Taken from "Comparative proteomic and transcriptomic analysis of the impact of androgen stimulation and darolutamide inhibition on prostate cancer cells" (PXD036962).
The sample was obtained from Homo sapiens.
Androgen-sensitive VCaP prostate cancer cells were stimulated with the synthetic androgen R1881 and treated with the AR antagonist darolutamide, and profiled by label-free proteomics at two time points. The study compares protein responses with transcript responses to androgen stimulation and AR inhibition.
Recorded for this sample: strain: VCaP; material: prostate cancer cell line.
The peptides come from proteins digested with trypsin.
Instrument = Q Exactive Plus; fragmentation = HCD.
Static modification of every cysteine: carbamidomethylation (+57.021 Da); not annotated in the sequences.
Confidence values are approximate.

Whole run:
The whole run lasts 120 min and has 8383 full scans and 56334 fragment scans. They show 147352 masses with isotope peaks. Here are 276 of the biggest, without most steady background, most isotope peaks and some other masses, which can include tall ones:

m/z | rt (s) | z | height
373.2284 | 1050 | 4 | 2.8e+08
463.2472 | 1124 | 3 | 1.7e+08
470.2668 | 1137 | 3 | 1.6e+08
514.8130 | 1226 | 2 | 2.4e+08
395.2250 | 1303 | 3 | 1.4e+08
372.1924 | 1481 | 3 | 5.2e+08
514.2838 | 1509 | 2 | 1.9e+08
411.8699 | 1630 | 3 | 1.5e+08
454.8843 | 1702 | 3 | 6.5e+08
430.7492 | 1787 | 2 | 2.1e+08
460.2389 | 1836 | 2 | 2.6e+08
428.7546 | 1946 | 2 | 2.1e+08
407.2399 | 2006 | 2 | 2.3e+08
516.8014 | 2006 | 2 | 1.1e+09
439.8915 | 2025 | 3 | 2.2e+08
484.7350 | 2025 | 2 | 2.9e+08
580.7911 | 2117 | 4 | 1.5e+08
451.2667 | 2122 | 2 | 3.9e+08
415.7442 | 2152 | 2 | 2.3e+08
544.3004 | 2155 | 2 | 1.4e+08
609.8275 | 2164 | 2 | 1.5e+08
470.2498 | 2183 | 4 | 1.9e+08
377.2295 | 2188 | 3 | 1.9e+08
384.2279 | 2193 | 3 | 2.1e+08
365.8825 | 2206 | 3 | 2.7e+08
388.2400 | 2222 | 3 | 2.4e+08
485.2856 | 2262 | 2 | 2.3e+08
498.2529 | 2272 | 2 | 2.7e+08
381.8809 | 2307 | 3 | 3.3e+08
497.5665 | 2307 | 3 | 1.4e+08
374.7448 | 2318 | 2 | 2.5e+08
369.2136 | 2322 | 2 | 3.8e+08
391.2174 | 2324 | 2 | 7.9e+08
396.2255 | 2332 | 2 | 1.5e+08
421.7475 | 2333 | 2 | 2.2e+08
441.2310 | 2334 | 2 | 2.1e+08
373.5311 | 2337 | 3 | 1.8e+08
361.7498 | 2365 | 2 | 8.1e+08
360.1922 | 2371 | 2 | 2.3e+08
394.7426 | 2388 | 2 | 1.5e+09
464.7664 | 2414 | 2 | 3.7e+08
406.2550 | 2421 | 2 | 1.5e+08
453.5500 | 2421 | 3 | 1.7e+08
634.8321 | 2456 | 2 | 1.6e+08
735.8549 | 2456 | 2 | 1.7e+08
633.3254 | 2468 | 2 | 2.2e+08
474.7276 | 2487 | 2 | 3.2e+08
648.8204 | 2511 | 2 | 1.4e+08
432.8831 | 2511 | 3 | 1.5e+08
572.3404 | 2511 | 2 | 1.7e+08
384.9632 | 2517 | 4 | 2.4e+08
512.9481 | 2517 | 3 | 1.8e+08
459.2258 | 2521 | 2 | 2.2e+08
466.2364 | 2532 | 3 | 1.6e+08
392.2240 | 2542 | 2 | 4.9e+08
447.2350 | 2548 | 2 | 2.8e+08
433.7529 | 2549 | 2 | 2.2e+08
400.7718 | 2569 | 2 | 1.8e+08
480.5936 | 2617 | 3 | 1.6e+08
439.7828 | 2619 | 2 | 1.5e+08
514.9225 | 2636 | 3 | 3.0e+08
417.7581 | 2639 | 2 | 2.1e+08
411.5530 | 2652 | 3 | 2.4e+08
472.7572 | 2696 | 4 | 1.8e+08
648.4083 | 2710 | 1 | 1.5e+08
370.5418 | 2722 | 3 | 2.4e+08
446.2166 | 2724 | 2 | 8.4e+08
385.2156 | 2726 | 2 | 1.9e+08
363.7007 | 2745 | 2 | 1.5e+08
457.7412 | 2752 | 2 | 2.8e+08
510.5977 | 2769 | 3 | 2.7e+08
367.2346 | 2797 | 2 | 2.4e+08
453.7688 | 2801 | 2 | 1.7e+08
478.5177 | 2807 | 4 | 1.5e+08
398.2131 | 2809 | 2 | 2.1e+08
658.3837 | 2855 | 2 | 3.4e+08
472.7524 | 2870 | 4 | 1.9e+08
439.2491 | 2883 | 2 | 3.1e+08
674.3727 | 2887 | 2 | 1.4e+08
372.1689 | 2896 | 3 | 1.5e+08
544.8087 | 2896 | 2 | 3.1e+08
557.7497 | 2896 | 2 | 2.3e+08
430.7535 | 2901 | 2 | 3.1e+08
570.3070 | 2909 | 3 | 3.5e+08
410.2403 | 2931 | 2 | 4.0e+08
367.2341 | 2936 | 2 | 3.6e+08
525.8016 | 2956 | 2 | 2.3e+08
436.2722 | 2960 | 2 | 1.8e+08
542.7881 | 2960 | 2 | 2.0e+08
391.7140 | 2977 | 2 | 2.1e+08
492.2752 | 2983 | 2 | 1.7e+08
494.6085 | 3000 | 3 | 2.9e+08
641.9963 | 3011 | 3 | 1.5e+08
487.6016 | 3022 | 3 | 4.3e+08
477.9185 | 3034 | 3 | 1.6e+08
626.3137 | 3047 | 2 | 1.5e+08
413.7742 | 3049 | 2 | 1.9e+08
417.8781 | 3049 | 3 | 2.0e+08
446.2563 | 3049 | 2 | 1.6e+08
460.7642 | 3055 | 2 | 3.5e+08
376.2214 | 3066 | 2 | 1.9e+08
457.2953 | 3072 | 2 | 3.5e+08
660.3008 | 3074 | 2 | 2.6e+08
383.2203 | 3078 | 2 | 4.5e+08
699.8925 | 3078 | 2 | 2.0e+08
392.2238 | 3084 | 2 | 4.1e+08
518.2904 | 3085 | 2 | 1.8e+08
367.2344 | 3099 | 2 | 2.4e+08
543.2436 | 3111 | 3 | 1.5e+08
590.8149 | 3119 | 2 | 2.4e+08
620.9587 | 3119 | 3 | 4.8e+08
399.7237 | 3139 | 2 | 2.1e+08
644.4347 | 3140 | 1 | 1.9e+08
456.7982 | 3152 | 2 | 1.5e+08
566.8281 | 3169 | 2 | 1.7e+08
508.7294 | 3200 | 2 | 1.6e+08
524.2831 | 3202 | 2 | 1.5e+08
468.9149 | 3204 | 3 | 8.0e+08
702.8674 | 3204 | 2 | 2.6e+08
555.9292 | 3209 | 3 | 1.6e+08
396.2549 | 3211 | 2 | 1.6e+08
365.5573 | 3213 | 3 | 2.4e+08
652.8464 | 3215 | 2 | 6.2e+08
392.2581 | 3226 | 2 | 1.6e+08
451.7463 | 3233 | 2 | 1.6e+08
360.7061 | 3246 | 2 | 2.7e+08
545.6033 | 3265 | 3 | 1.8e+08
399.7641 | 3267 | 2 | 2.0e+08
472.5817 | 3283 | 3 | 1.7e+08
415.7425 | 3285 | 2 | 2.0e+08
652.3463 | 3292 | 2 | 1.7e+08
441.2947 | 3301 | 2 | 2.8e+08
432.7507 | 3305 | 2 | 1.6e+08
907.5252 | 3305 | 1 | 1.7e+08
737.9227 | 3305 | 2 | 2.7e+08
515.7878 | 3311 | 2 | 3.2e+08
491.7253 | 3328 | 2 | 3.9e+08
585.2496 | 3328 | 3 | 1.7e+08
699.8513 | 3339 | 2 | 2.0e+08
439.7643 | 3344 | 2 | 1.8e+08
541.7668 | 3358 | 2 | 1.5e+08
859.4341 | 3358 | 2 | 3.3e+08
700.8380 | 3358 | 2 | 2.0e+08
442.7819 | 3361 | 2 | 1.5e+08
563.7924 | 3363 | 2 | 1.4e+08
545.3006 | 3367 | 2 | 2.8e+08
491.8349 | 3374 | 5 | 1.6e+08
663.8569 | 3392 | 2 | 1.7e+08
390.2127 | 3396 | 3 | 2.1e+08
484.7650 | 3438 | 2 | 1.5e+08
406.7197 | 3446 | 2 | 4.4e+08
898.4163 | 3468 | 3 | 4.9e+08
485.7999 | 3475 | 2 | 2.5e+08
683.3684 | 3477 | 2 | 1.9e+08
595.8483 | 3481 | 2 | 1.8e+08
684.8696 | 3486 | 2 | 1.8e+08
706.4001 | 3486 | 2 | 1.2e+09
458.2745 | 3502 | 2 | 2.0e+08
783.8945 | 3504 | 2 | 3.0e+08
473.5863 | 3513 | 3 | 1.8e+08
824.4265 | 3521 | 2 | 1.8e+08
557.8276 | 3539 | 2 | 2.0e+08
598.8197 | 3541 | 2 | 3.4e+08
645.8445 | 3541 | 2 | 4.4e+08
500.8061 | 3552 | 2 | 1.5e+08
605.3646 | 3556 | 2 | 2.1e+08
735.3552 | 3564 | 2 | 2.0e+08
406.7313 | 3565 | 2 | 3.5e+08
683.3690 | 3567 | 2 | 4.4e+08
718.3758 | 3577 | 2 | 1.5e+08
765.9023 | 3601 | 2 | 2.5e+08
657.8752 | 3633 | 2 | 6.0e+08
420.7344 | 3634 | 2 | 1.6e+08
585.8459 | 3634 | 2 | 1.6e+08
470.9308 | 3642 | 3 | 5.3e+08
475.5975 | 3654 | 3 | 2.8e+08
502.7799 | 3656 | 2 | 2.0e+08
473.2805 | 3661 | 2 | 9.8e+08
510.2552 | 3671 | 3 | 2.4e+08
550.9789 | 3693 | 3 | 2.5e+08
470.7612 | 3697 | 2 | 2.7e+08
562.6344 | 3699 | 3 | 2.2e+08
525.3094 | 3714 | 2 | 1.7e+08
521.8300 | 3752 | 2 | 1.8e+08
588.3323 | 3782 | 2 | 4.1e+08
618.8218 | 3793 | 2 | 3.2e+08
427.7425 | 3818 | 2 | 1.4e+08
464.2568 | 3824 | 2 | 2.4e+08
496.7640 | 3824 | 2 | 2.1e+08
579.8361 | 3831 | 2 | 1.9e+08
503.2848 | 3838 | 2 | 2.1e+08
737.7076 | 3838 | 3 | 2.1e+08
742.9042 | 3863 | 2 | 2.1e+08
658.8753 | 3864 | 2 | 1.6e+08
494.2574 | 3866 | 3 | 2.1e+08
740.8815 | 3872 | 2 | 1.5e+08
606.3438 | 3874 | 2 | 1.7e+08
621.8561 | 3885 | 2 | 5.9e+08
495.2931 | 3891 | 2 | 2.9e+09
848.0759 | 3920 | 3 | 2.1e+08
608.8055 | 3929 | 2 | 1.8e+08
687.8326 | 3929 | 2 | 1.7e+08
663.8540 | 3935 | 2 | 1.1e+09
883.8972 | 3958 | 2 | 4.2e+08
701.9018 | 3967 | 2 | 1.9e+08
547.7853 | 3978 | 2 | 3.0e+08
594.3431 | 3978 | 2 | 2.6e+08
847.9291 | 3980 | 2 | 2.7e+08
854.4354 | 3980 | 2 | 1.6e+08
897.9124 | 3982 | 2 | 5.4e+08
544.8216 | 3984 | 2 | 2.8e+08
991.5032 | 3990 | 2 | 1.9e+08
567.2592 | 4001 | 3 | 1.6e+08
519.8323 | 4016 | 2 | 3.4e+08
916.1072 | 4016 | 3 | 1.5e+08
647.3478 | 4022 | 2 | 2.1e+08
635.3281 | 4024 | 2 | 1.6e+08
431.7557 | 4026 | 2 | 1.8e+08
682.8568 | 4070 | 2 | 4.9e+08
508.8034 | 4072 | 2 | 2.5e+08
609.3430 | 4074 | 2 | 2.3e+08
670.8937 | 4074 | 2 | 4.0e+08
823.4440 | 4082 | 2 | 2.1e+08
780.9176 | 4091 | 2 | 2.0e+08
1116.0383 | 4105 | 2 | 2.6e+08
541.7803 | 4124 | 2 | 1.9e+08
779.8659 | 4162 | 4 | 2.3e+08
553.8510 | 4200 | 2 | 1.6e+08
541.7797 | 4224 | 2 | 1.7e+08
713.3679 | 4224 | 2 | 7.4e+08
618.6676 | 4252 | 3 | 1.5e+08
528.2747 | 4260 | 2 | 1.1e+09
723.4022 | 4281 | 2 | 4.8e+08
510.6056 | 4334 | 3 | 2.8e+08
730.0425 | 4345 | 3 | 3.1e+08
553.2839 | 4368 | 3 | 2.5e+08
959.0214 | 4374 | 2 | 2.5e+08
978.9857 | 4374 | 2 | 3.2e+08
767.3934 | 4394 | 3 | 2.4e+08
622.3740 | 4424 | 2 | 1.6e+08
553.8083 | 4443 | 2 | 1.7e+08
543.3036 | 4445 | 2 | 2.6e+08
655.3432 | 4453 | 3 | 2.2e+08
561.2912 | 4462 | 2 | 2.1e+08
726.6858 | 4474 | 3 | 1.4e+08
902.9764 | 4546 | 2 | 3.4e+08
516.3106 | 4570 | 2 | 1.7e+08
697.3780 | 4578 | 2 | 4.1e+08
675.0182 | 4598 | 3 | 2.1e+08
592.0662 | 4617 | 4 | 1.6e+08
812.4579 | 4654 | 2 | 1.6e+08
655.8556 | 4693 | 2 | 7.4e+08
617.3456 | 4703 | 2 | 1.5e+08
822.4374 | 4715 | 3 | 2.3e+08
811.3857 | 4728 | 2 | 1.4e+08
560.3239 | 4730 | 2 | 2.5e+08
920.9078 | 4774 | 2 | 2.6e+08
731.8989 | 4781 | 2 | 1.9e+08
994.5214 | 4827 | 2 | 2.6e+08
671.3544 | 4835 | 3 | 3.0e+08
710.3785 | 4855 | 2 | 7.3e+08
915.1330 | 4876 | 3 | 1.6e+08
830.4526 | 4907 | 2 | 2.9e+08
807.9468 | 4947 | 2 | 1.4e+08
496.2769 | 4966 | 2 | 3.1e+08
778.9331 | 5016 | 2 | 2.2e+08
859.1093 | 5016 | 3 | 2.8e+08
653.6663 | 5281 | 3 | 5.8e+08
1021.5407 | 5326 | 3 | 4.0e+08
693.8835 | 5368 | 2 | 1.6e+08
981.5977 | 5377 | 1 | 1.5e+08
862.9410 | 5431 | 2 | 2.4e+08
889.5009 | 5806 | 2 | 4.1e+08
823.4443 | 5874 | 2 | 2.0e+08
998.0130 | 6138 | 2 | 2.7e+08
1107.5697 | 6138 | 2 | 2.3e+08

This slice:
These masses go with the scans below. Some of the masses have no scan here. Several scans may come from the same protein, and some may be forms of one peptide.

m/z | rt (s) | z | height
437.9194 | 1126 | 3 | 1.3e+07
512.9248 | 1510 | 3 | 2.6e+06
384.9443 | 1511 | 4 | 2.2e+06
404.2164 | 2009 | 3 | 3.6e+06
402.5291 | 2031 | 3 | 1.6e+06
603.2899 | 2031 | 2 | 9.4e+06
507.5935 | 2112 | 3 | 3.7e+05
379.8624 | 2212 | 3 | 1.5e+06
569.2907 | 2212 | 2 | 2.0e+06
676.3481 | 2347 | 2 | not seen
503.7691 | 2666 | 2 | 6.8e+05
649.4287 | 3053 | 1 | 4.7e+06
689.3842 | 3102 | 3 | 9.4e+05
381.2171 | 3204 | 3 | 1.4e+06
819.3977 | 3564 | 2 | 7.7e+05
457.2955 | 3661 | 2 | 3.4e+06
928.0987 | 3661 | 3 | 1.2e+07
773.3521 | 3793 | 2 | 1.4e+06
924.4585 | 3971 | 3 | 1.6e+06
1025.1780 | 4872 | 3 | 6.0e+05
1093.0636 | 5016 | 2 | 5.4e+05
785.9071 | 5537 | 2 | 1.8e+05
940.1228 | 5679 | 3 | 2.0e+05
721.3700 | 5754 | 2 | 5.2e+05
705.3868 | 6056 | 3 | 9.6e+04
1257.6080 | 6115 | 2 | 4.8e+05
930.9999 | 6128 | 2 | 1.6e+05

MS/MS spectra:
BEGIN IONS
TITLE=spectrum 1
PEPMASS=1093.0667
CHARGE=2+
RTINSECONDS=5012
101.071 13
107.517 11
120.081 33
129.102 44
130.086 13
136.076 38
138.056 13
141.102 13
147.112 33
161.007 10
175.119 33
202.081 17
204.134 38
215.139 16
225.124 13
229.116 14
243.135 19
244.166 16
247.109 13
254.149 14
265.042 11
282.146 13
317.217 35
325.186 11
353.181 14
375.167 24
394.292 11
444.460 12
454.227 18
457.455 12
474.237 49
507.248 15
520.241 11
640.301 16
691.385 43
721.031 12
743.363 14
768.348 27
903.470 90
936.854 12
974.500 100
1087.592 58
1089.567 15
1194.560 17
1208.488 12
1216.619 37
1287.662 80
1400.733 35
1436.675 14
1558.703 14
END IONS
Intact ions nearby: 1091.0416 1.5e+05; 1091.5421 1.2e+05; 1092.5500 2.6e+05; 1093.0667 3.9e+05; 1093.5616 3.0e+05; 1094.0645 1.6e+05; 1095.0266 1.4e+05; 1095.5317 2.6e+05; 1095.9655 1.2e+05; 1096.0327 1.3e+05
Best match: IDLSNNQIAEIAPDAFQGLR
Estimated probability: 0.90
Other contenders: none
Source protein: Slit homolog 1 protein (SLIT1, O75093)
Annotated peaks:
175.119	y1
691.385	y6
903.470	y8
974.500	y9
1087.592	y10
1216.619	y11
1287.662	y12
1400.733	y13
229.116	b2
640.301	b6-NH3
768.348	b7-NH3
202.081	int(SN)
215.139	int(EI-CO)
225.124	int(EI-H2O)
243.135	int(EI)
101.071	immonium Q
120.081	immonium F

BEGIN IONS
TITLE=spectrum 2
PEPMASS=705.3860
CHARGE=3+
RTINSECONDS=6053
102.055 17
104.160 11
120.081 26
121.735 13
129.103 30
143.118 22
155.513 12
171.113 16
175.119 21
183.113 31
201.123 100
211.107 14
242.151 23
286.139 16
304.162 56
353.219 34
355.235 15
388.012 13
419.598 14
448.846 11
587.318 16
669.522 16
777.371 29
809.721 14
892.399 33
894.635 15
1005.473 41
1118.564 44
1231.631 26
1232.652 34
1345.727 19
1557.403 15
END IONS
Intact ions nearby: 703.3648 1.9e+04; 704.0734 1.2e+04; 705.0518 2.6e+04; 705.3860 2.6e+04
Best match: EVGLEGALLILLDKETDER at M+1
Estimated probability: 0.90
Other contenders: none
Source protein: HEAT repeat-containing protein 5A (HEATR5A, Q86XA9)
Annotated peaks:
175.119	y1
304.162	y2
777.371	y6
892.399	y7
1005.473	y8
1118.564	y9
1231.631	y10
286.139	b3
211.107	b2-H2O
102.055	a1
201.123	a2
143.118	int(GL-CO)
171.113	int(GL)
242.151	int(GAL)
355.235	int(GALL)

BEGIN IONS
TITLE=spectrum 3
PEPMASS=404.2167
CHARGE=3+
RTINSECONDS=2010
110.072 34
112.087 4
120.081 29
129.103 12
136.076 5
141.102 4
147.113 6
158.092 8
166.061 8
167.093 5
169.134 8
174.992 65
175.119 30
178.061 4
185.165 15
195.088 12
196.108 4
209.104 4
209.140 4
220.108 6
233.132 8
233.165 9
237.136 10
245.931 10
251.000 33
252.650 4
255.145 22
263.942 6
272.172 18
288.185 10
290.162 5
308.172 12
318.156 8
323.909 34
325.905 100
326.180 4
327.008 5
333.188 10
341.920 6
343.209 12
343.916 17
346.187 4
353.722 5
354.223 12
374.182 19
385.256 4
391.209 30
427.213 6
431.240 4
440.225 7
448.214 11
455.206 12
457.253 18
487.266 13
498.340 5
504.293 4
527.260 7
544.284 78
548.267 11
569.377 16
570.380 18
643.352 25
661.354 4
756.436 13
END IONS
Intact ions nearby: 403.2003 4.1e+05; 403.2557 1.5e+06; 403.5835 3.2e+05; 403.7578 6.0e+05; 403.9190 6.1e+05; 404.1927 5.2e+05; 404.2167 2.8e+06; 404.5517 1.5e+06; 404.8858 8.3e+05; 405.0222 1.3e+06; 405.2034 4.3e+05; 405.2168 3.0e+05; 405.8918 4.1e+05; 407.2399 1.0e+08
Best match: M(ox)LGHLVSNAPR
Estimated probability: 0.99
Other contenders: none
Source protein: Serine/threonine-protein kinase mTOR (MTOR, P42345)
Annotated peaks:
175.119	y1
272.172	y2
343.209	y3
457.253	y4
544.284	y5
643.352	y6
756.436	y7
455.206	b4
158.092	y1-NH3
255.145	y2-NH3
326.180	y3-NH3
440.225	y4-NH3
527.260	y5-NH3
391.209	b4-CH4SO
504.293	b5-CH4SO
233.132	a2
427.213	a4
110.072	immonium H
112.087	immonium R-NH3
Apparently also in the isolation window: VHAIPLR, 2+, precursor 403.26. Ions: b2 237.136, b3 308.172, y3 385.256, y4 498.340, y5 569.377

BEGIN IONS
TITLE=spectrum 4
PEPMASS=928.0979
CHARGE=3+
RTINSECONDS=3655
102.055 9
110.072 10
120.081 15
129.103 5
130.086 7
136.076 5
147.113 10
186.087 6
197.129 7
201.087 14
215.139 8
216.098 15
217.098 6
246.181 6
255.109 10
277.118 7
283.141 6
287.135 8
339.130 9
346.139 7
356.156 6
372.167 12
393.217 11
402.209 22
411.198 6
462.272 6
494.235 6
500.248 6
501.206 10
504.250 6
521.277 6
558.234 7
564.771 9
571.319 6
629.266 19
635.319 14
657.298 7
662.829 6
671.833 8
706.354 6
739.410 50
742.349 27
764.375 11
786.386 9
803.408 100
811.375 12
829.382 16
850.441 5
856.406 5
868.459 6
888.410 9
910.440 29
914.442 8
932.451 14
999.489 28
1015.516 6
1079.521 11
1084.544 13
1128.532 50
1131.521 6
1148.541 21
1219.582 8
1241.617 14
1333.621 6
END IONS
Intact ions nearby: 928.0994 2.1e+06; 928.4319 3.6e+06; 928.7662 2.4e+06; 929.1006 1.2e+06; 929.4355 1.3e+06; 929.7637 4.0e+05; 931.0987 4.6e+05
Best match: no peptide assigned

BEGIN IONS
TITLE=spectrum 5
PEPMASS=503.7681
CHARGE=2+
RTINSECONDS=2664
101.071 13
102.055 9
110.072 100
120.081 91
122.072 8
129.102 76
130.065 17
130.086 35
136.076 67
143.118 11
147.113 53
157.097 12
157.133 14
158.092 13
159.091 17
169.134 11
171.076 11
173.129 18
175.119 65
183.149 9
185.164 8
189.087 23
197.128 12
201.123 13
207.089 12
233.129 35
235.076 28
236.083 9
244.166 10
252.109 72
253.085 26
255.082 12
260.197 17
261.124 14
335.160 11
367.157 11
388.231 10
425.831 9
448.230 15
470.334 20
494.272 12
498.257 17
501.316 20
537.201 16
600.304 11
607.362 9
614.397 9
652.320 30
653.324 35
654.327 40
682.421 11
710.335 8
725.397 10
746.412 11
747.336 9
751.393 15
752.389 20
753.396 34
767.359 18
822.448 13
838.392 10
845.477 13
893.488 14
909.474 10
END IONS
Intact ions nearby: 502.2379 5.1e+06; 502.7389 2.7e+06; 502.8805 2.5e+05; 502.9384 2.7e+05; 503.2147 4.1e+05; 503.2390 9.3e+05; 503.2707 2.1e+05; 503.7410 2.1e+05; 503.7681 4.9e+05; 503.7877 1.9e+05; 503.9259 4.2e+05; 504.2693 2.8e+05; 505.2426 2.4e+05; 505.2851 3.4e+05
Best match: PYM(ox)EPILK
Estimated probability: 0.99
Other contenders: none
Source protein: Serine/threonine-protein kinase mTOR (MTOR, P42345)
Annotated peaks:
147.113	y1
260.197	y2
470.334	y4
746.412	y6
909.474	y7
261.124	b2
537.201	b4
747.336	b6
129.102	y1-H2O
130.086	y1-NH3
845.477	y7-CH4SO
233.129	a2
102.055	immonium E
136.076	immonium Y

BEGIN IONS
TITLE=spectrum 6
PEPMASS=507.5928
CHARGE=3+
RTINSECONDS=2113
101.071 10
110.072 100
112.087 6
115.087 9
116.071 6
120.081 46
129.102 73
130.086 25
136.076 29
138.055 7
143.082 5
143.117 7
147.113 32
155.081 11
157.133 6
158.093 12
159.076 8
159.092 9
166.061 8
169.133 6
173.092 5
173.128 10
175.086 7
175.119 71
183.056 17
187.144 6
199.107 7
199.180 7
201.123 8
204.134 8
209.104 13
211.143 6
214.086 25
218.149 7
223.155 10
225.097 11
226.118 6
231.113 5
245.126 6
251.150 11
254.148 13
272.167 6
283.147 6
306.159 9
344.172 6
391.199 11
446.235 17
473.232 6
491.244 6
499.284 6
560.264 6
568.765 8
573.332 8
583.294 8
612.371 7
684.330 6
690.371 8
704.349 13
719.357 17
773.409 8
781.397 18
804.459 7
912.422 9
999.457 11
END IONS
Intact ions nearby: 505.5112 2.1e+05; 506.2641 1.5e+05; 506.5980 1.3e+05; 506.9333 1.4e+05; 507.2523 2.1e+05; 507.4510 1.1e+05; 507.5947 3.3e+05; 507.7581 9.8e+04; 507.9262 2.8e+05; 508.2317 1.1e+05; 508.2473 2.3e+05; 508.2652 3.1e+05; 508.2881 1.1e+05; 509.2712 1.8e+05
Best match: ASLLHSMPTHSSPR
Estimated probability: 0.99
Other contenders: none
Source protein: CLIP-associating protein 2 (CLASP2, O75122)
Annotated peaks:
175.119	y1
272.167	y2
446.235	y4
583.294	y5
684.330	y6
781.397	y7
391.199	y7^2
912.422	y8
999.457	y9
568.765	y10^2
159.076	b2
158.093	y1-NH3
283.147	y5-H2O^2
560.264	y10-NH3^2
254.148	b3-H2O
110.072	immonium H
112.087	immonium R-NH3

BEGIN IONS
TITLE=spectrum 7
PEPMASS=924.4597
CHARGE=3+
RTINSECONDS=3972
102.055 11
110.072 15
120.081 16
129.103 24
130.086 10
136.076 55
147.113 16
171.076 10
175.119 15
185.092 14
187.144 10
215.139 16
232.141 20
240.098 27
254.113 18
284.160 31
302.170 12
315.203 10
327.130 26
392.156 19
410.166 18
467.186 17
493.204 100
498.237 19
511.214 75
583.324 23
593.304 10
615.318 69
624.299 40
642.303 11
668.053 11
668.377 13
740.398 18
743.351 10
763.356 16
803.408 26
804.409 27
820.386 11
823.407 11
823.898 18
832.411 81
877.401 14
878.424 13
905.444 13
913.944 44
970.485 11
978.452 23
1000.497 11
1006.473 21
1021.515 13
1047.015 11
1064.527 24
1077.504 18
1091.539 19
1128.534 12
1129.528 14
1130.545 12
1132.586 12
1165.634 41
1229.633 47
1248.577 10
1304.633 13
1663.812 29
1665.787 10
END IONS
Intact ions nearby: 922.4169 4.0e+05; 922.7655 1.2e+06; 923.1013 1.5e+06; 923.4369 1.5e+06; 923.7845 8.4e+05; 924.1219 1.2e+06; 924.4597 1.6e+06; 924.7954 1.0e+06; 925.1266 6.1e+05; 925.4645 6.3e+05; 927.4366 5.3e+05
Best match: QVHEVGLDGTETYLPPLSM(ox)SQNLAR
Estimated probability: 0.40
Other contenders: none
Source protein: Mediator of RNA polymerase II transcription subunit 17 (MED17, Q9NVC6), if the peptide is right
Annotated peaks:
175.119	y1
1132.586	y10
1229.633	y11
615.318	y11^2
593.304	b5
878.424	b8
820.386	b15^2
1165.634	y11-CH4SO
583.324	y11-CH4SO^2
1248.577	b12-H2O
763.356	b14-NH3^2
1077.504	b20-NH3^2
102.055	immonium E
110.072	immonium H
136.076	immonium Y

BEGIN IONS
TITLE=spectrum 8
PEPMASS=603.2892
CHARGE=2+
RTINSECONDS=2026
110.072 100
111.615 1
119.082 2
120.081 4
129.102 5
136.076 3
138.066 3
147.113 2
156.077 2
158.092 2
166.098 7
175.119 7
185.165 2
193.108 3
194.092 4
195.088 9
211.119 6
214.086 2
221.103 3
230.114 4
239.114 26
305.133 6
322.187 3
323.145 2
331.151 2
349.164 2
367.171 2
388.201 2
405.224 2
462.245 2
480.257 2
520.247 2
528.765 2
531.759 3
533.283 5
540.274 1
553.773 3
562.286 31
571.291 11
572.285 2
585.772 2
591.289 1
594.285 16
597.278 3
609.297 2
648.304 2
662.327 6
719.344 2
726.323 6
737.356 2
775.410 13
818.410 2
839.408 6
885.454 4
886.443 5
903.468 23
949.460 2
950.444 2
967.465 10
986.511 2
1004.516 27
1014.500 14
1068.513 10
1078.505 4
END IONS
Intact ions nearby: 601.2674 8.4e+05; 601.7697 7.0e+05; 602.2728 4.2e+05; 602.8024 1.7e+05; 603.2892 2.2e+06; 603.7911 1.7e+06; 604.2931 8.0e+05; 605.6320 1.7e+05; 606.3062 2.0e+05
Best match: HTQLEQM(ox)FR
Estimated probability: 0.99
Other contenders: none
Source protein: Ribosome maturation protein SBDS (SBDS, Q9Y3A5)
Annotated peaks:
175.119	y1
322.187	y2
597.278	y4
726.323	y5
839.408	y6
967.465	y7
1068.513	y8
239.114	b2
367.171	b3
480.257	b4
609.297	b5
737.356	b6
158.092	y1-NH3
405.224	y3-CH4SO
533.283	y4-CH4SO
662.327	y5-CH4SO
775.410	y6-CH4SO
903.468	y7-CH4SO
949.460	y7-H2O
950.444	y7-NH3
1004.516	y8-CH4SO
221.103	b2-H2O
349.164	b3-H2O
462.245	b4-H2O
591.289	b5-H2O
719.344	b6-H2O
211.119	a2
571.291	prec-CH4SO^2
594.285	prec-H2O^2
230.114	int(TQ)
110.072	immonium H
120.081	immonium F

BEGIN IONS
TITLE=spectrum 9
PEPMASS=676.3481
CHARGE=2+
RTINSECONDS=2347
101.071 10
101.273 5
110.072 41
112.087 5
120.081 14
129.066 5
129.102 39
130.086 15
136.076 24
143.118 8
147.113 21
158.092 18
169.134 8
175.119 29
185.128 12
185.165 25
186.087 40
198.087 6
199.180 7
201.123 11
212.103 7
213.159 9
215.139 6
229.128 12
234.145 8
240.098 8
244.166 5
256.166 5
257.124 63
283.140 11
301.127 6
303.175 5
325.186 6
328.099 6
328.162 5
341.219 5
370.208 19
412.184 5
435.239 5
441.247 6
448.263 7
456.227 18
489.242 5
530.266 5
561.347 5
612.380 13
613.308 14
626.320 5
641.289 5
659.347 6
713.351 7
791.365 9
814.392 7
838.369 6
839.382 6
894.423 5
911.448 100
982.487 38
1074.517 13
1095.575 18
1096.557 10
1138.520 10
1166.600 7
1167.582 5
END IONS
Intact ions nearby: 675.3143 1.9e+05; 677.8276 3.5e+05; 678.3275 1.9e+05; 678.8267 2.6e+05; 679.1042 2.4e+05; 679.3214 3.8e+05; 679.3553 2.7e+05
Best match: NAALAPTSWHQR
Estimated probability: 0.99
Other contenders: none
Source protein: Protein cordon-bleu (COBL, O75128)
Annotated peaks:
175.119	y1
303.175	y2
626.320	y4
713.351	y5
814.392	y6
911.448	y7
456.227	y7^2
982.487	y8
1095.575	y9
1166.600	y10
186.087	b2
257.124	b3
370.208	b4
441.247	b5
894.423	y7-NH3
240.098	b3-NH3
158.092	a2
229.128	a3
185.128	int(AL)
256.166	int(AAL)
101.071	immonium Q
110.072	immonium H
112.087	immonium R-NH3

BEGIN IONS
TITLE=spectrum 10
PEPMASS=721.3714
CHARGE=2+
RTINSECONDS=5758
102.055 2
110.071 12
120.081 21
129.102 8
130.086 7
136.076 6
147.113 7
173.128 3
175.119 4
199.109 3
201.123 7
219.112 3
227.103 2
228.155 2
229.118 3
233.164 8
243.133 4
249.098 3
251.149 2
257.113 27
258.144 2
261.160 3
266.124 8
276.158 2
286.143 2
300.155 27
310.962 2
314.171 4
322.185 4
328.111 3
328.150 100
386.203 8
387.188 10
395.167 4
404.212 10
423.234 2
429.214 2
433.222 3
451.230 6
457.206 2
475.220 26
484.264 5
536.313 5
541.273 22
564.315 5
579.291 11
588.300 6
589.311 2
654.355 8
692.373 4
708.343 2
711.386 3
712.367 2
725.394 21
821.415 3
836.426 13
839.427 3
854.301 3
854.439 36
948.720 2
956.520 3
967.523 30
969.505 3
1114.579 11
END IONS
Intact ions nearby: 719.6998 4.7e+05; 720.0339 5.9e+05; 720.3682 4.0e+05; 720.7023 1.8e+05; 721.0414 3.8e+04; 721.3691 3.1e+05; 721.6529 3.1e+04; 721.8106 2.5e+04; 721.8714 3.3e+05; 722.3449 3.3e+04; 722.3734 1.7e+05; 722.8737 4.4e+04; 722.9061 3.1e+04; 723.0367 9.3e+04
Best match: (fo)-LDAFIEALHQEK
Estimated probability: 0.90
Other contenders: none
Source protein: Dynamin-like GTPase OPA1, mitochondrial (OPA1, O60313)
Annotated peaks:
147.113	y1
276.158	y2
404.212	y3
541.273	y4
654.355	y5
725.394	y6
854.439	y7
967.523	y8
484.264	y8^2
1114.579	y9
257.113	b2
328.150	b3
475.220	b4
588.300	b5
129.102	y1-H2O
130.086	y1-NH3
258.144	y2-H2O
386.203	y3-H2O
387.188	y3-NH3
836.426	y7-H2O
457.206	b4-H2O
229.118	a2
300.155	a3
712.367	prec-H2O^2
219.112	int(AF)
233.164	int(FI-CO)
243.133	int(IE)
251.149	int(LH)
261.160	int(FI)
266.124	int(HQ)
314.171	int(IEA)
322.185	int(ALH)
395.167	int(HQE)
451.230	int(EALH)
102.055	immonium E
110.071	immonium H
120.081	immonium F

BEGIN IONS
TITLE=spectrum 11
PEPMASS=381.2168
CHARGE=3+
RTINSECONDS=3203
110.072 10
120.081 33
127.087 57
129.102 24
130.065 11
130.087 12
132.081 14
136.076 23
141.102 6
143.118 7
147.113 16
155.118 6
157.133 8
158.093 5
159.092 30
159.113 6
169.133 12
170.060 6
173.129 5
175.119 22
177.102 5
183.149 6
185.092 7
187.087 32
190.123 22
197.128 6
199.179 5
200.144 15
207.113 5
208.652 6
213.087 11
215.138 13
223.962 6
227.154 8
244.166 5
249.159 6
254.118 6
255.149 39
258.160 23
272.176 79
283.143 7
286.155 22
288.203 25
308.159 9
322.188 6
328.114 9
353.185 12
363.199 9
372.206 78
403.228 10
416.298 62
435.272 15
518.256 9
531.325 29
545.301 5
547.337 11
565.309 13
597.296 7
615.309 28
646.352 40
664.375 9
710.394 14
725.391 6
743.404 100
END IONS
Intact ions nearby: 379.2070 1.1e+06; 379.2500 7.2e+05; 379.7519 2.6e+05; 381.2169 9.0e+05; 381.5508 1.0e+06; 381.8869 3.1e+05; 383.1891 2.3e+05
Best match: VWIPDDLRK
Estimated probability: 0.99
Other contenders: none
Source protein: Peroxisomal ATPase PEX1 (PEX1, O43933)
Annotated peaks:
147.113	y1
416.298	y3
208.652	y3^2
531.325	y4
646.352	y5
743.404	y6
372.206	y6^2
286.155	b2
129.102	y1-H2O
130.087	y1-NH3
725.391	y6-H2O
363.199	y6-H2O^2
258.160	a2
328.114	int(PDD)
597.296	int(PDDLR)
159.092	immonium W

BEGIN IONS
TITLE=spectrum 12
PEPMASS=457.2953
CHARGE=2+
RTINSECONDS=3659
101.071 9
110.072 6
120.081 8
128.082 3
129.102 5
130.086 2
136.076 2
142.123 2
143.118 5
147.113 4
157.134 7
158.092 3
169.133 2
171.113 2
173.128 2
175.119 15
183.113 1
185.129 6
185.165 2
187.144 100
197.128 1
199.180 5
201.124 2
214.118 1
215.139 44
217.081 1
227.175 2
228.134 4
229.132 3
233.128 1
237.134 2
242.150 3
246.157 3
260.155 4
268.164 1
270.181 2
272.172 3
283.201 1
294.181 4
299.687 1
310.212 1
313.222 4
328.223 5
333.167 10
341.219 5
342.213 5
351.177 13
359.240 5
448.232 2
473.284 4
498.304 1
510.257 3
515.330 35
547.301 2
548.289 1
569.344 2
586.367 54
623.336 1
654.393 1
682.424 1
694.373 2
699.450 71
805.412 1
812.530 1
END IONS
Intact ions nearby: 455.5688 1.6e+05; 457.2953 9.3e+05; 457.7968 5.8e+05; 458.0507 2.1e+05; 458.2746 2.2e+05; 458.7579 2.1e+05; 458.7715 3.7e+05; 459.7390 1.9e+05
Best match: TLLAGVIAR
Estimated probability: 0.99
Other contenders: none
Source protein: Peroxisomal ATPase PEX1 (PEX1, O43933)
Annotated peaks:
175.119	y1
246.157	y2
359.240	y3
515.330	y5
586.367	y6
699.450	y7
812.530	y8
215.139	b2
328.223	b3
158.092	y1-NH3
229.132	y2-NH3
342.213	y3-NH3
498.304	y5-NH3
569.344	y6-NH3
682.424	y7-NH3
197.128	b2-H2O
310.212	b3-H2O
187.144	a2
157.134	int(LA-CO)
185.129	int(LA)
199.180	int(LL-CO)
227.175	int(LL)
228.134	int(AGV)
242.150	int(LAG)
270.181	int(GVI)
341.219	int(LAGV)
Apparently also in the isolation window: HVNPVQALSEFK, 3+, precursor 456.91. Ions: y1 147.113, b2 237.134, y2 294.181, b3 351.177, b4 448.232, y4 510.257, b5 547.301, y5 623.336, y6 694.373

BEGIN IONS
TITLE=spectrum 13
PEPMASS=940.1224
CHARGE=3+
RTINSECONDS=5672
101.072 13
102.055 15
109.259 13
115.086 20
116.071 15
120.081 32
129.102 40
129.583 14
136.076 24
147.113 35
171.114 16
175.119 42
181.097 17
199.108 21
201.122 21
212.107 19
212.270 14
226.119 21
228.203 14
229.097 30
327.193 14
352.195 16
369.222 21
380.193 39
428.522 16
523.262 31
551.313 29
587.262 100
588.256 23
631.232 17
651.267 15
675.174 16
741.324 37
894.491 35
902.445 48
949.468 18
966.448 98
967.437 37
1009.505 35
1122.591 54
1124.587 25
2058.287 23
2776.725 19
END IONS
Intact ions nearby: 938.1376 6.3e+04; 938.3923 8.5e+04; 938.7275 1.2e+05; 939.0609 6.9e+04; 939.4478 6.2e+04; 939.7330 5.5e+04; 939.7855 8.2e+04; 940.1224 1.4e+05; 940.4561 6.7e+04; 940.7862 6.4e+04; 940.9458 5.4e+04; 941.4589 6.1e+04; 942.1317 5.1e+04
Best match: M(ox)RGPEPGPQPTMEGDVLDTLEALGYK at M+1
Estimated probability: 0.90
Other contenders: none
Source protein: Protein FAM98B (FAM98B, Q52LJ0)
Annotated peaks:
147.113	y1
551.313	y5
894.491	y8
1009.505	y9
1122.591	y10
587.262	b5
741.324	b7
966.448	b9
129.102	y1-H2O
523.262	b5-CH4SO
902.445	b9-CH4SO
380.193	int(PGPQ)
631.232	int(PTMEGD)
101.072	immonium Q
102.055	immonium E
136.076	immonium Y

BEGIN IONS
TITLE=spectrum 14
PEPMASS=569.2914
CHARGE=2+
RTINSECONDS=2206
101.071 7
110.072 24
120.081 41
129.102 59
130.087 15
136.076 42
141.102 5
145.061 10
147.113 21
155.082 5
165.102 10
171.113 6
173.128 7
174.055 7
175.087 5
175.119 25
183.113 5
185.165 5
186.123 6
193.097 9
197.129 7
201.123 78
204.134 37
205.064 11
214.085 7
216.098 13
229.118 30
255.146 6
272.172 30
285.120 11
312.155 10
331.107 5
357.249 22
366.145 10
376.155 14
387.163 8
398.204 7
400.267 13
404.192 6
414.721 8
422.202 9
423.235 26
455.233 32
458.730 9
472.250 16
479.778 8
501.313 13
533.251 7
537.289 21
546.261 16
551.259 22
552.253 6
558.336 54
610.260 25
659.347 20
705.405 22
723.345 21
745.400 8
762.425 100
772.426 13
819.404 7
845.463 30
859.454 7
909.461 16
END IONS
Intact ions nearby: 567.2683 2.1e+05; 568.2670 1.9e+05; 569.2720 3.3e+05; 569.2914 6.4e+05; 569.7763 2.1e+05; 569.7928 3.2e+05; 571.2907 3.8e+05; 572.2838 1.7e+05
Best match: DLM(ox)GFGTKPR
Estimated probability: 0.99
Other contenders: none
Source protein: Serine/threonine-protein kinase mTOR (MTOR, P42345)
Annotated peaks:
175.119	y1
272.172	y2
400.267	y3
501.313	y4
558.336	y5
705.405	y6
762.425	y7
909.461	y8
455.233	y8^2
229.118	b2
376.155	b3
255.146	y2-NH3
745.400	y7-NH3
845.463	y8-CH4SO
423.235	y8-CH4SO^2
312.155	b3-CH4SO
201.123	a2
537.289	prec-CH4SO^2
205.064	int(M(ox)G)
120.081	immonium F

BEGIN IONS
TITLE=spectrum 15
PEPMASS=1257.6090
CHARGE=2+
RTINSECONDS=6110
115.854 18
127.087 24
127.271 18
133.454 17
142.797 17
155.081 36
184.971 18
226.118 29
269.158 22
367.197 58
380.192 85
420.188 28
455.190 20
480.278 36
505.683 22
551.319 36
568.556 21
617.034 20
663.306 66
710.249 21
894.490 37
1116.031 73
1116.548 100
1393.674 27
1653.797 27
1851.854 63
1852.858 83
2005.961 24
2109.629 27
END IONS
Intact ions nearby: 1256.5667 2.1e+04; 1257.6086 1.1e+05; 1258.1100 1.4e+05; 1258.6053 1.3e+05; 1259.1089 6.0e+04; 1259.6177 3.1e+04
Best match: GPEPGPQPTMEGDVLDTLEALGYK
Estimated probability: 0.90
Other contenders: none
Source protein: Protein FAM98B (FAM98B, Q52LJ0)
Annotated peaks:
367.197	y3
480.278	y4
551.319	y5
894.490	y8
1653.797	y15
1116.031	y21^2
155.081	b2
663.306	b7
420.188	b5-H2O
127.087	a2
380.192	int(PGPQ)

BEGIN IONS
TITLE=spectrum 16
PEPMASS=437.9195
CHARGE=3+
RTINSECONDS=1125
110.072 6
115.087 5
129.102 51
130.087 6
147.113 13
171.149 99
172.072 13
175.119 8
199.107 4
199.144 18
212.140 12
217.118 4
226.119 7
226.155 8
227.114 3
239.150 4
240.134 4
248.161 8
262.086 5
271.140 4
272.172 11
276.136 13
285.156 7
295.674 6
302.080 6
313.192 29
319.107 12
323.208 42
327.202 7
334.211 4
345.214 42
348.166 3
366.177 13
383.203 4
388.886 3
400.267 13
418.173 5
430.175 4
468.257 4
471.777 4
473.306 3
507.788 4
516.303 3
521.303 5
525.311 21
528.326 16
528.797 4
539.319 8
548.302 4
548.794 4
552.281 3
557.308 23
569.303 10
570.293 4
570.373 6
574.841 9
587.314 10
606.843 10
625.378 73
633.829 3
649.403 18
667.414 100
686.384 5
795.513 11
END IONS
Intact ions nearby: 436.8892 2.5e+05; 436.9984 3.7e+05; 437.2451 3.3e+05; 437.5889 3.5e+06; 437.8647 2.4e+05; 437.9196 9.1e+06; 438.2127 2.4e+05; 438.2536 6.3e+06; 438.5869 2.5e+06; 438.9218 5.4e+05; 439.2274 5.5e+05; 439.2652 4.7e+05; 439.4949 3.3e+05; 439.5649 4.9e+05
Best match: VVGNM(ox)KPPKPTK
Estimated probability: 0.99
Other contenders: none
Source protein: Transcriptional repressor CTCF (CTCF, P49711)
Annotated peaks:
147.113	y1
248.161	y2
345.214	y3
473.306	y4
667.414	y6
334.211	y6^2
795.513	y7
471.777	y8^2
528.797	y9^2
557.308	y10^2
606.843	y11^2
199.144	b2
129.102	y1-H2O
130.087	y1-NH3
327.202	y3-H2O
649.403	y6-H2O
525.311	y10-CH4SO^2
548.302	y10-H2O^2
548.794	y10-NH3^2
574.841	y11-CH4SO^2
171.149	a2
172.072	int(GN)
199.107	int(PT)
226.155	int(KP)
262.086	int(NM(ox))
271.140	int(VGN)
276.136	int(M(ox)K)
319.107	int(GNM(ox))
323.208	int(KPP)
418.173	int(VGNM(ox))

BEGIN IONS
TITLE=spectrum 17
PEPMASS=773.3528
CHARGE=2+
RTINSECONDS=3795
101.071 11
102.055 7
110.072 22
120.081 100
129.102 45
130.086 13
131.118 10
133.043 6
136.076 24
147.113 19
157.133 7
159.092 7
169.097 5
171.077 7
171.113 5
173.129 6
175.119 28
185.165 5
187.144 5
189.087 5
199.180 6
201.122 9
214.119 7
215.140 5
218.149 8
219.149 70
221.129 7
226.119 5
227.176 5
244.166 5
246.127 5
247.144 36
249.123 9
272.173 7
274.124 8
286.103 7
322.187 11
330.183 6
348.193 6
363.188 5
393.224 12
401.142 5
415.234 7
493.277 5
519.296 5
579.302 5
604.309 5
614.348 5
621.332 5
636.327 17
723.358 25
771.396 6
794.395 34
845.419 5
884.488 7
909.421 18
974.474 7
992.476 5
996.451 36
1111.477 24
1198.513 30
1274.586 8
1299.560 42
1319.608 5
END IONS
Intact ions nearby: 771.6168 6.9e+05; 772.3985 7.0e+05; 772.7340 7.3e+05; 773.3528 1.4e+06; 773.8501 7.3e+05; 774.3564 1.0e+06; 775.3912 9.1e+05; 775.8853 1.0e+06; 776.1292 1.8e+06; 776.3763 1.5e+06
Best match: VFTSDSDASGWAFR
Estimated probability: 0.99
Other contenders: none
Source protein: Zinc finger CCCH domain-containing protein 7B (ZC3H7B, Q9UGR2)
Annotated peaks:
175.119	y1
322.187	y2
393.224	y3
579.302	y4
636.327	y5
723.358	y6
794.395	y7
909.421	y8
996.451	y9
1111.477	y10
1198.513	y11
1299.560	y12
247.144	b2
348.193	b3
330.183	b3-H2O
219.149	a2
171.077	int(TS-H2O)
189.087	int(TS)
221.129	int(FT-CO)
249.123	int(FT)
120.081	immonium F
159.092	immonium W

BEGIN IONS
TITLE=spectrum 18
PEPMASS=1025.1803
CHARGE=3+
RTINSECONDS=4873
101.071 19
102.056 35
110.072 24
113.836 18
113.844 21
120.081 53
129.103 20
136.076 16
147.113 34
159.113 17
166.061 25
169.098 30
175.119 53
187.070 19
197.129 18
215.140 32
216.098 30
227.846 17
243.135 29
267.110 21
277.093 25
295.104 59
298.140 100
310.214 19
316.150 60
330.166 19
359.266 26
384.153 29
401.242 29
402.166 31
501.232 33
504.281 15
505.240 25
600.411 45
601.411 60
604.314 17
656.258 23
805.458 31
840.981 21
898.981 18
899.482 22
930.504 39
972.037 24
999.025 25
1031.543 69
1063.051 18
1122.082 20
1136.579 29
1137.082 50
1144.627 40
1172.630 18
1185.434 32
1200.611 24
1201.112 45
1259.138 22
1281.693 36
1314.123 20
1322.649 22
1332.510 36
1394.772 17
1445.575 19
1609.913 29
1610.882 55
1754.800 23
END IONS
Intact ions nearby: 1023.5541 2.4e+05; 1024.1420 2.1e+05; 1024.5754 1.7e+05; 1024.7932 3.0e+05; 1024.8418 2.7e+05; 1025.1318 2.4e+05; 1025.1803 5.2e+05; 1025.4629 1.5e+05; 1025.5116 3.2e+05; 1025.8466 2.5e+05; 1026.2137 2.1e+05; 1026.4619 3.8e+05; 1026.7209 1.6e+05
Best match: VSEIEDGAFEGAASVSELHLTANQLESIR at M+1
Estimated probability: 0.90
Other contenders: none
Source protein: Slit homolog 1 protein (SLIT1, O75093)
Annotated peaks:
175.119	y1
504.281	y4
930.504	y8
1031.543	y9
1144.627	y10
1281.693	y11
1394.772	y12
898.981	y16^2
1063.051	y20^2
1136.579	y21^2
1200.611	y23^2
1322.649	y25^2
316.150	b3
1314.123	y25-NH3^2
169.098	b2-H2O
298.140	b3-H2O
159.113	a2
330.166	int(SEI)
101.071	immonium Q
102.056	immonium E
110.072	immonium H
120.081	immonium F
899.482	y16^2 M+1
1137.082	y21^2 M+1
1201.112	y23^2 M+1

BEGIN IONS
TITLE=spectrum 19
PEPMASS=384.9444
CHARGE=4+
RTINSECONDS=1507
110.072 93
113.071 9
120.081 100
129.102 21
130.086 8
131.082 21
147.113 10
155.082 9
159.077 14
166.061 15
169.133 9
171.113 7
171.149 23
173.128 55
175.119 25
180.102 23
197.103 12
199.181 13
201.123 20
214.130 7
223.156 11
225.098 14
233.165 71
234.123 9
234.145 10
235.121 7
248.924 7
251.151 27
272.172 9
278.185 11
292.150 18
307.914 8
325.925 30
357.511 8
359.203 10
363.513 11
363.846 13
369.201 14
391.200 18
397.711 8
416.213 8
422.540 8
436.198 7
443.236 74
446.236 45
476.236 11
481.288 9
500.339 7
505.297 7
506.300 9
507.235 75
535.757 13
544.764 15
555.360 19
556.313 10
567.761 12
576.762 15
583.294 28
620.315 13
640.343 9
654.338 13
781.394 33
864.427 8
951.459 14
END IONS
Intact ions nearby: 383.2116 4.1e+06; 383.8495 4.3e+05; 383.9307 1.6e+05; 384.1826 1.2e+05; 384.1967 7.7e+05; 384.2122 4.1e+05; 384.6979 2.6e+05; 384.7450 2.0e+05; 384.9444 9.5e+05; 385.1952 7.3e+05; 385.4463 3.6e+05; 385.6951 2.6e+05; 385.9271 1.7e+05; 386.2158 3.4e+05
Against scan 6, the neutral mass is about 15.99 Da heavier. Shared peaks include scan 6's b2, y1, y2, y4, y5, y7 and y7^2. Moved by the same mass, divided by the ion's charge: that scan's y10^2 to 576.762.
Best match: ASLLHSM(ox)PTHSSPR
Estimated probability: 0.99
Other contenders: none
Source protein: CLIP-associating protein 2 (CLASP2, O75122)
Annotated peaks:
175.119	y1
272.172	y2
359.203	y3
180.102	y3^2
446.236	y4
583.294	y5
292.150	y5^2
781.394	y7
391.200	y7^2
576.762	y10^2
159.077	b2
422.540	b12^3
864.427	y8-CH4SO
951.459	y9-CH4SO
544.764	y10-CH4SO^2
567.761	y10-H2O^2
131.082	a2
110.072	immonium H

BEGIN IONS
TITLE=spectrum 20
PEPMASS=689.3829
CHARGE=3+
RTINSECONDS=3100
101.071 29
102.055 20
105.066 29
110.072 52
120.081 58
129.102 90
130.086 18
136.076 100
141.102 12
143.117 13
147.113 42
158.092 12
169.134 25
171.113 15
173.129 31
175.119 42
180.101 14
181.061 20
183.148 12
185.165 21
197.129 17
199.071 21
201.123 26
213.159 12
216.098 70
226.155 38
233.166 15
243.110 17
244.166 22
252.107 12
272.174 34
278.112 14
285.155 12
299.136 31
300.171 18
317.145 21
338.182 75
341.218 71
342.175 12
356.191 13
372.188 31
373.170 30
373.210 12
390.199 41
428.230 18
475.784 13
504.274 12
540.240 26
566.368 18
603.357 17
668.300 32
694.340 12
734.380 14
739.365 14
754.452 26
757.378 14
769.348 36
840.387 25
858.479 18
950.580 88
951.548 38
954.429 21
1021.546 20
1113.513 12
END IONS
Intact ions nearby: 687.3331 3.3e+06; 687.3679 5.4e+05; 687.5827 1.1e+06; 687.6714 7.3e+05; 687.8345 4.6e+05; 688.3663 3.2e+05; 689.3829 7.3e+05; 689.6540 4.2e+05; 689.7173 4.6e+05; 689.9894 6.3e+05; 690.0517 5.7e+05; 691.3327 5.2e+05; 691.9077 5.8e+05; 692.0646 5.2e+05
Best match: SQTVQNVVLM(ox)PVSTPKPPK
Estimated probability: 0.99
Other contenders: none
Source protein: Glucocorticoid modulatory element-binding protein 1 (GMEB1, Q9Y692)
Annotated peaks:
147.113	y1
244.166	y2
341.218	y3
171.113	y3^2
566.368	y5
754.452	y7
475.784	y9^2
216.098	b2
317.145	b3
757.378	b7
129.102	y1-H2O
130.086	y1-NH3
226.155	y2-H2O
199.071	b2-NH3
299.136	b3-H2O
342.175	int(VQN)
101.071	immonium Q

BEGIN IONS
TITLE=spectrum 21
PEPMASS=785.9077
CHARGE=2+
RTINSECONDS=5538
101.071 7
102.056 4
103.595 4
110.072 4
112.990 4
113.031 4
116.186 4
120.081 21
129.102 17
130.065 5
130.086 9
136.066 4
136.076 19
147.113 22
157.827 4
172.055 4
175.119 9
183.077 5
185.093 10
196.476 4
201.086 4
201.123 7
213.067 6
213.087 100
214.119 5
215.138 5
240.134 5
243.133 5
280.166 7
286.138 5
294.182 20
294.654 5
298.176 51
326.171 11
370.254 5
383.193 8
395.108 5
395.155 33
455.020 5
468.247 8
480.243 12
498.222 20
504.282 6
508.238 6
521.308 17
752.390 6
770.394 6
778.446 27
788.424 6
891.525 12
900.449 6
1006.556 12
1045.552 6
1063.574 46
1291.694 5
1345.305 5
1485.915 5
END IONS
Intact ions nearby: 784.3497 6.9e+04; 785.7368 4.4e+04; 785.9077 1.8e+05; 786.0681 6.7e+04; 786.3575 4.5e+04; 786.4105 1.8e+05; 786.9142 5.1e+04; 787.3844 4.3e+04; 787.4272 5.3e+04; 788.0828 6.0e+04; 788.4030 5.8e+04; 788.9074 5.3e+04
Best match: (pyro)-QAPDIGDLGTVNLFK
Estimated probability: 0.99
Other contenders: none
Source protein: Mediator of RNA polymerase II transcription subunit 17 (MED17, Q9NVC6)
Annotated peaks:
147.113	y1
294.182	y2
521.308	y4
778.446	y7
891.525	y8
1006.556	y9
1063.574	y10
1291.694	y12
183.077	b2
395.155	b4
508.238	b5
129.102	y1-H2O
130.086	y1-NH3
504.282	y4-NH3
480.243	a5
286.138	int(DIG)
326.171	int(PDI)
383.193	int(PDIG)
498.222	int(PDIGD)
101.071	immonium Q
120.081	immonium F

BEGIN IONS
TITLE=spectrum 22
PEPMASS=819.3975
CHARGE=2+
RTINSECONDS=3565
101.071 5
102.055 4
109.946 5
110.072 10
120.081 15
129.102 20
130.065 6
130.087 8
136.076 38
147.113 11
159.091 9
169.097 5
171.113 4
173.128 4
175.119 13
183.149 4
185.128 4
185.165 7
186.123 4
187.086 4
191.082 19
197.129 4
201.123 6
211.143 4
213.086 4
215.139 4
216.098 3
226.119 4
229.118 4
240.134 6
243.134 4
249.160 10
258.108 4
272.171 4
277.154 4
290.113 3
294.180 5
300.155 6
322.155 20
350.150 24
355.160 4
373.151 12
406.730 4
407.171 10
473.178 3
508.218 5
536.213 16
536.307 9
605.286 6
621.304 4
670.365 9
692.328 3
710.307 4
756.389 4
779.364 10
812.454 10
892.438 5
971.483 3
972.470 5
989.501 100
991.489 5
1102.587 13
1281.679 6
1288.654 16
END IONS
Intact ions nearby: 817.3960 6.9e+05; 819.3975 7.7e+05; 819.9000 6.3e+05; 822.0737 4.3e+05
Best match: YWGEIPISSSQTNR
Estimated probability: 0.99
Other contenders: none
Source protein: STAGA complex 65 subunit gamma (SUPT7L, O94864)
Annotated peaks:
175.119	y1
692.328	y6
779.364	y7
989.501	y9
1102.587	y10
1288.654	y12
350.150	b2
407.171	b3
536.213	b4
971.483	y9-H2O
972.470	y9-NH3
322.155	a2
508.218	a4
173.128	int(IS-CO)
183.149	int(IP-CO)
201.123	int(IS)
211.143	int(IP)
215.139	int(EI-CO)
216.098	int(SQ)
243.134	int(EI)
300.155	int(GEI)
373.151	int(WGE)
101.071	immonium Q
102.055	immonium E
136.076	immonium Y
159.091	immonium W

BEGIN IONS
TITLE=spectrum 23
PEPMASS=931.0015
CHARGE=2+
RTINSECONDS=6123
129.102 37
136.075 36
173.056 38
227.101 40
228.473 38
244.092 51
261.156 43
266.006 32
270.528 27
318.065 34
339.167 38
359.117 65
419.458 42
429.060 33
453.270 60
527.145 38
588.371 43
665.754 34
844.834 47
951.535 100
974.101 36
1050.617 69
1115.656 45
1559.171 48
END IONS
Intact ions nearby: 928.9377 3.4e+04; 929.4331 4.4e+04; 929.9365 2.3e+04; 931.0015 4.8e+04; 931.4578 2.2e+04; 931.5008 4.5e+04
Best match: N(deam)GADPELLVYTVTLINK
Estimated probability: 0.90
Other contenders: none
Source protein: FH1/FH2 domain-containing protein 1 (FHOD1, Q9Y613)
Annotated peaks:
261.156	y2
588.371	y5
951.535	y8
1050.617	y9
173.056	b2
244.092	b3
359.117	b4
129.102	y1-H2O
227.101	int(PE)
453.270	int(PELL)
136.075	immonium Y

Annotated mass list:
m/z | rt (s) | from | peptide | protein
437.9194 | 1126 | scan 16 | VVGNM(ox)KPPKPTK | CTCF
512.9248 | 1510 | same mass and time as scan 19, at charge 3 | ASLLHSM(ox)PTHSSPR | CLASP2
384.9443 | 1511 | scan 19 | ASLLHSM(ox)PTHSSPR | CLASP2
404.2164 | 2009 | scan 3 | M(ox)LGHLVSNAPR | MTOR
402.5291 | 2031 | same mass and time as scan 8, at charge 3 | HTQLEQM(ox)FR | SBDS
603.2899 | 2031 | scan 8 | HTQLEQM(ox)FR | SBDS
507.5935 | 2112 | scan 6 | ASLLHSMPTHSSPR | CLASP2
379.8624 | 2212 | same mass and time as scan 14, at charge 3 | DLM(ox)GFGTKPR | MTOR
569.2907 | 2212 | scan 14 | DLM(ox)GFGTKPR | MTOR
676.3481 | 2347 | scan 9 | NAALAPTSWHQR | COBL
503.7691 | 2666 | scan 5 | PYM(ox)EPILK | MTOR
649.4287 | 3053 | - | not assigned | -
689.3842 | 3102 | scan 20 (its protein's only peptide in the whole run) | SQTVQNVVLM(ox)PVSTPKPPK | GMEB1 (rests on one peptide)
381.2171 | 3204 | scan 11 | VWIPDDLRK | PEX1
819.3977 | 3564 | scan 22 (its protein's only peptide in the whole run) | YWGEIPISSSQTNR | SUPT7L (rests on one peptide)
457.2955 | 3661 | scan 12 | TLLAGVIAR | PEX1
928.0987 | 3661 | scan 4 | not assigned | -
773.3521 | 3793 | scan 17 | VFTSDSDASGWAFR | ZC3H7B
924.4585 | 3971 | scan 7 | QVHEVGLDGTETYLPPLSM(ox)SQNLAR (only a guess) | MED17, if the peptide is right
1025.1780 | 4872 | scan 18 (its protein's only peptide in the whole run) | VSEIEDGAFEGAASVSELHLTANQLESIR at M+1 | SLIT1 (rests on one peptide)
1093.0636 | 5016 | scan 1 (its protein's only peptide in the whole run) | IDLSNNQIAEIAPDAFQGLR | SLIT1 (rests on one peptide)
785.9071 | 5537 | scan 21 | (pyro)-QAPDIGDLGTVNLFK | MED17
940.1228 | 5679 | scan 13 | M(ox)RGPEPGPQPTMEGDVLDTLEALGYK at M+1 | FAM98B
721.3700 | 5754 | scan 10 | (fo)-LDAFIEALHQEK | OPA1
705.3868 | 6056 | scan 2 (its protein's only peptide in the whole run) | EVGLEGALLILLDKETDER at M+1 | HEATR5A (rests on one peptide)
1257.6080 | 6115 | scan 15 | GPEPGPQPTMEGDVLDTLEALGYK | FAM98B
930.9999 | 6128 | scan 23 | N(deam)GADPELLVYTVTLINK | FHOD1

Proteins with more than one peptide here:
- Scans 1 and 18: 2 peptides of Slit homolog 1 protein (SLIT1, O75093). These scans cover residues 338-357 and 577-605 of its 1534 residues.
- Scans 3, 5 and 14: 3 peptides of Serine/threonine-protein kinase mTOR (MTOR, P42345). These scans cover residues 302-311, 756-766 and 770-777 of its 2549 residues.
- Scans 11 and 12: 2 peptides of Peroxisomal ATPase PEX1 (PEX1, O43933). These scans cover residues 412-420 and 888-896 of its 1283 residues.
- Scans 13 and 15: 2 peptides of Protein FAM98B (FAM98B, Q52LJ0). These scans cover residues 1-26 of its 433 residues.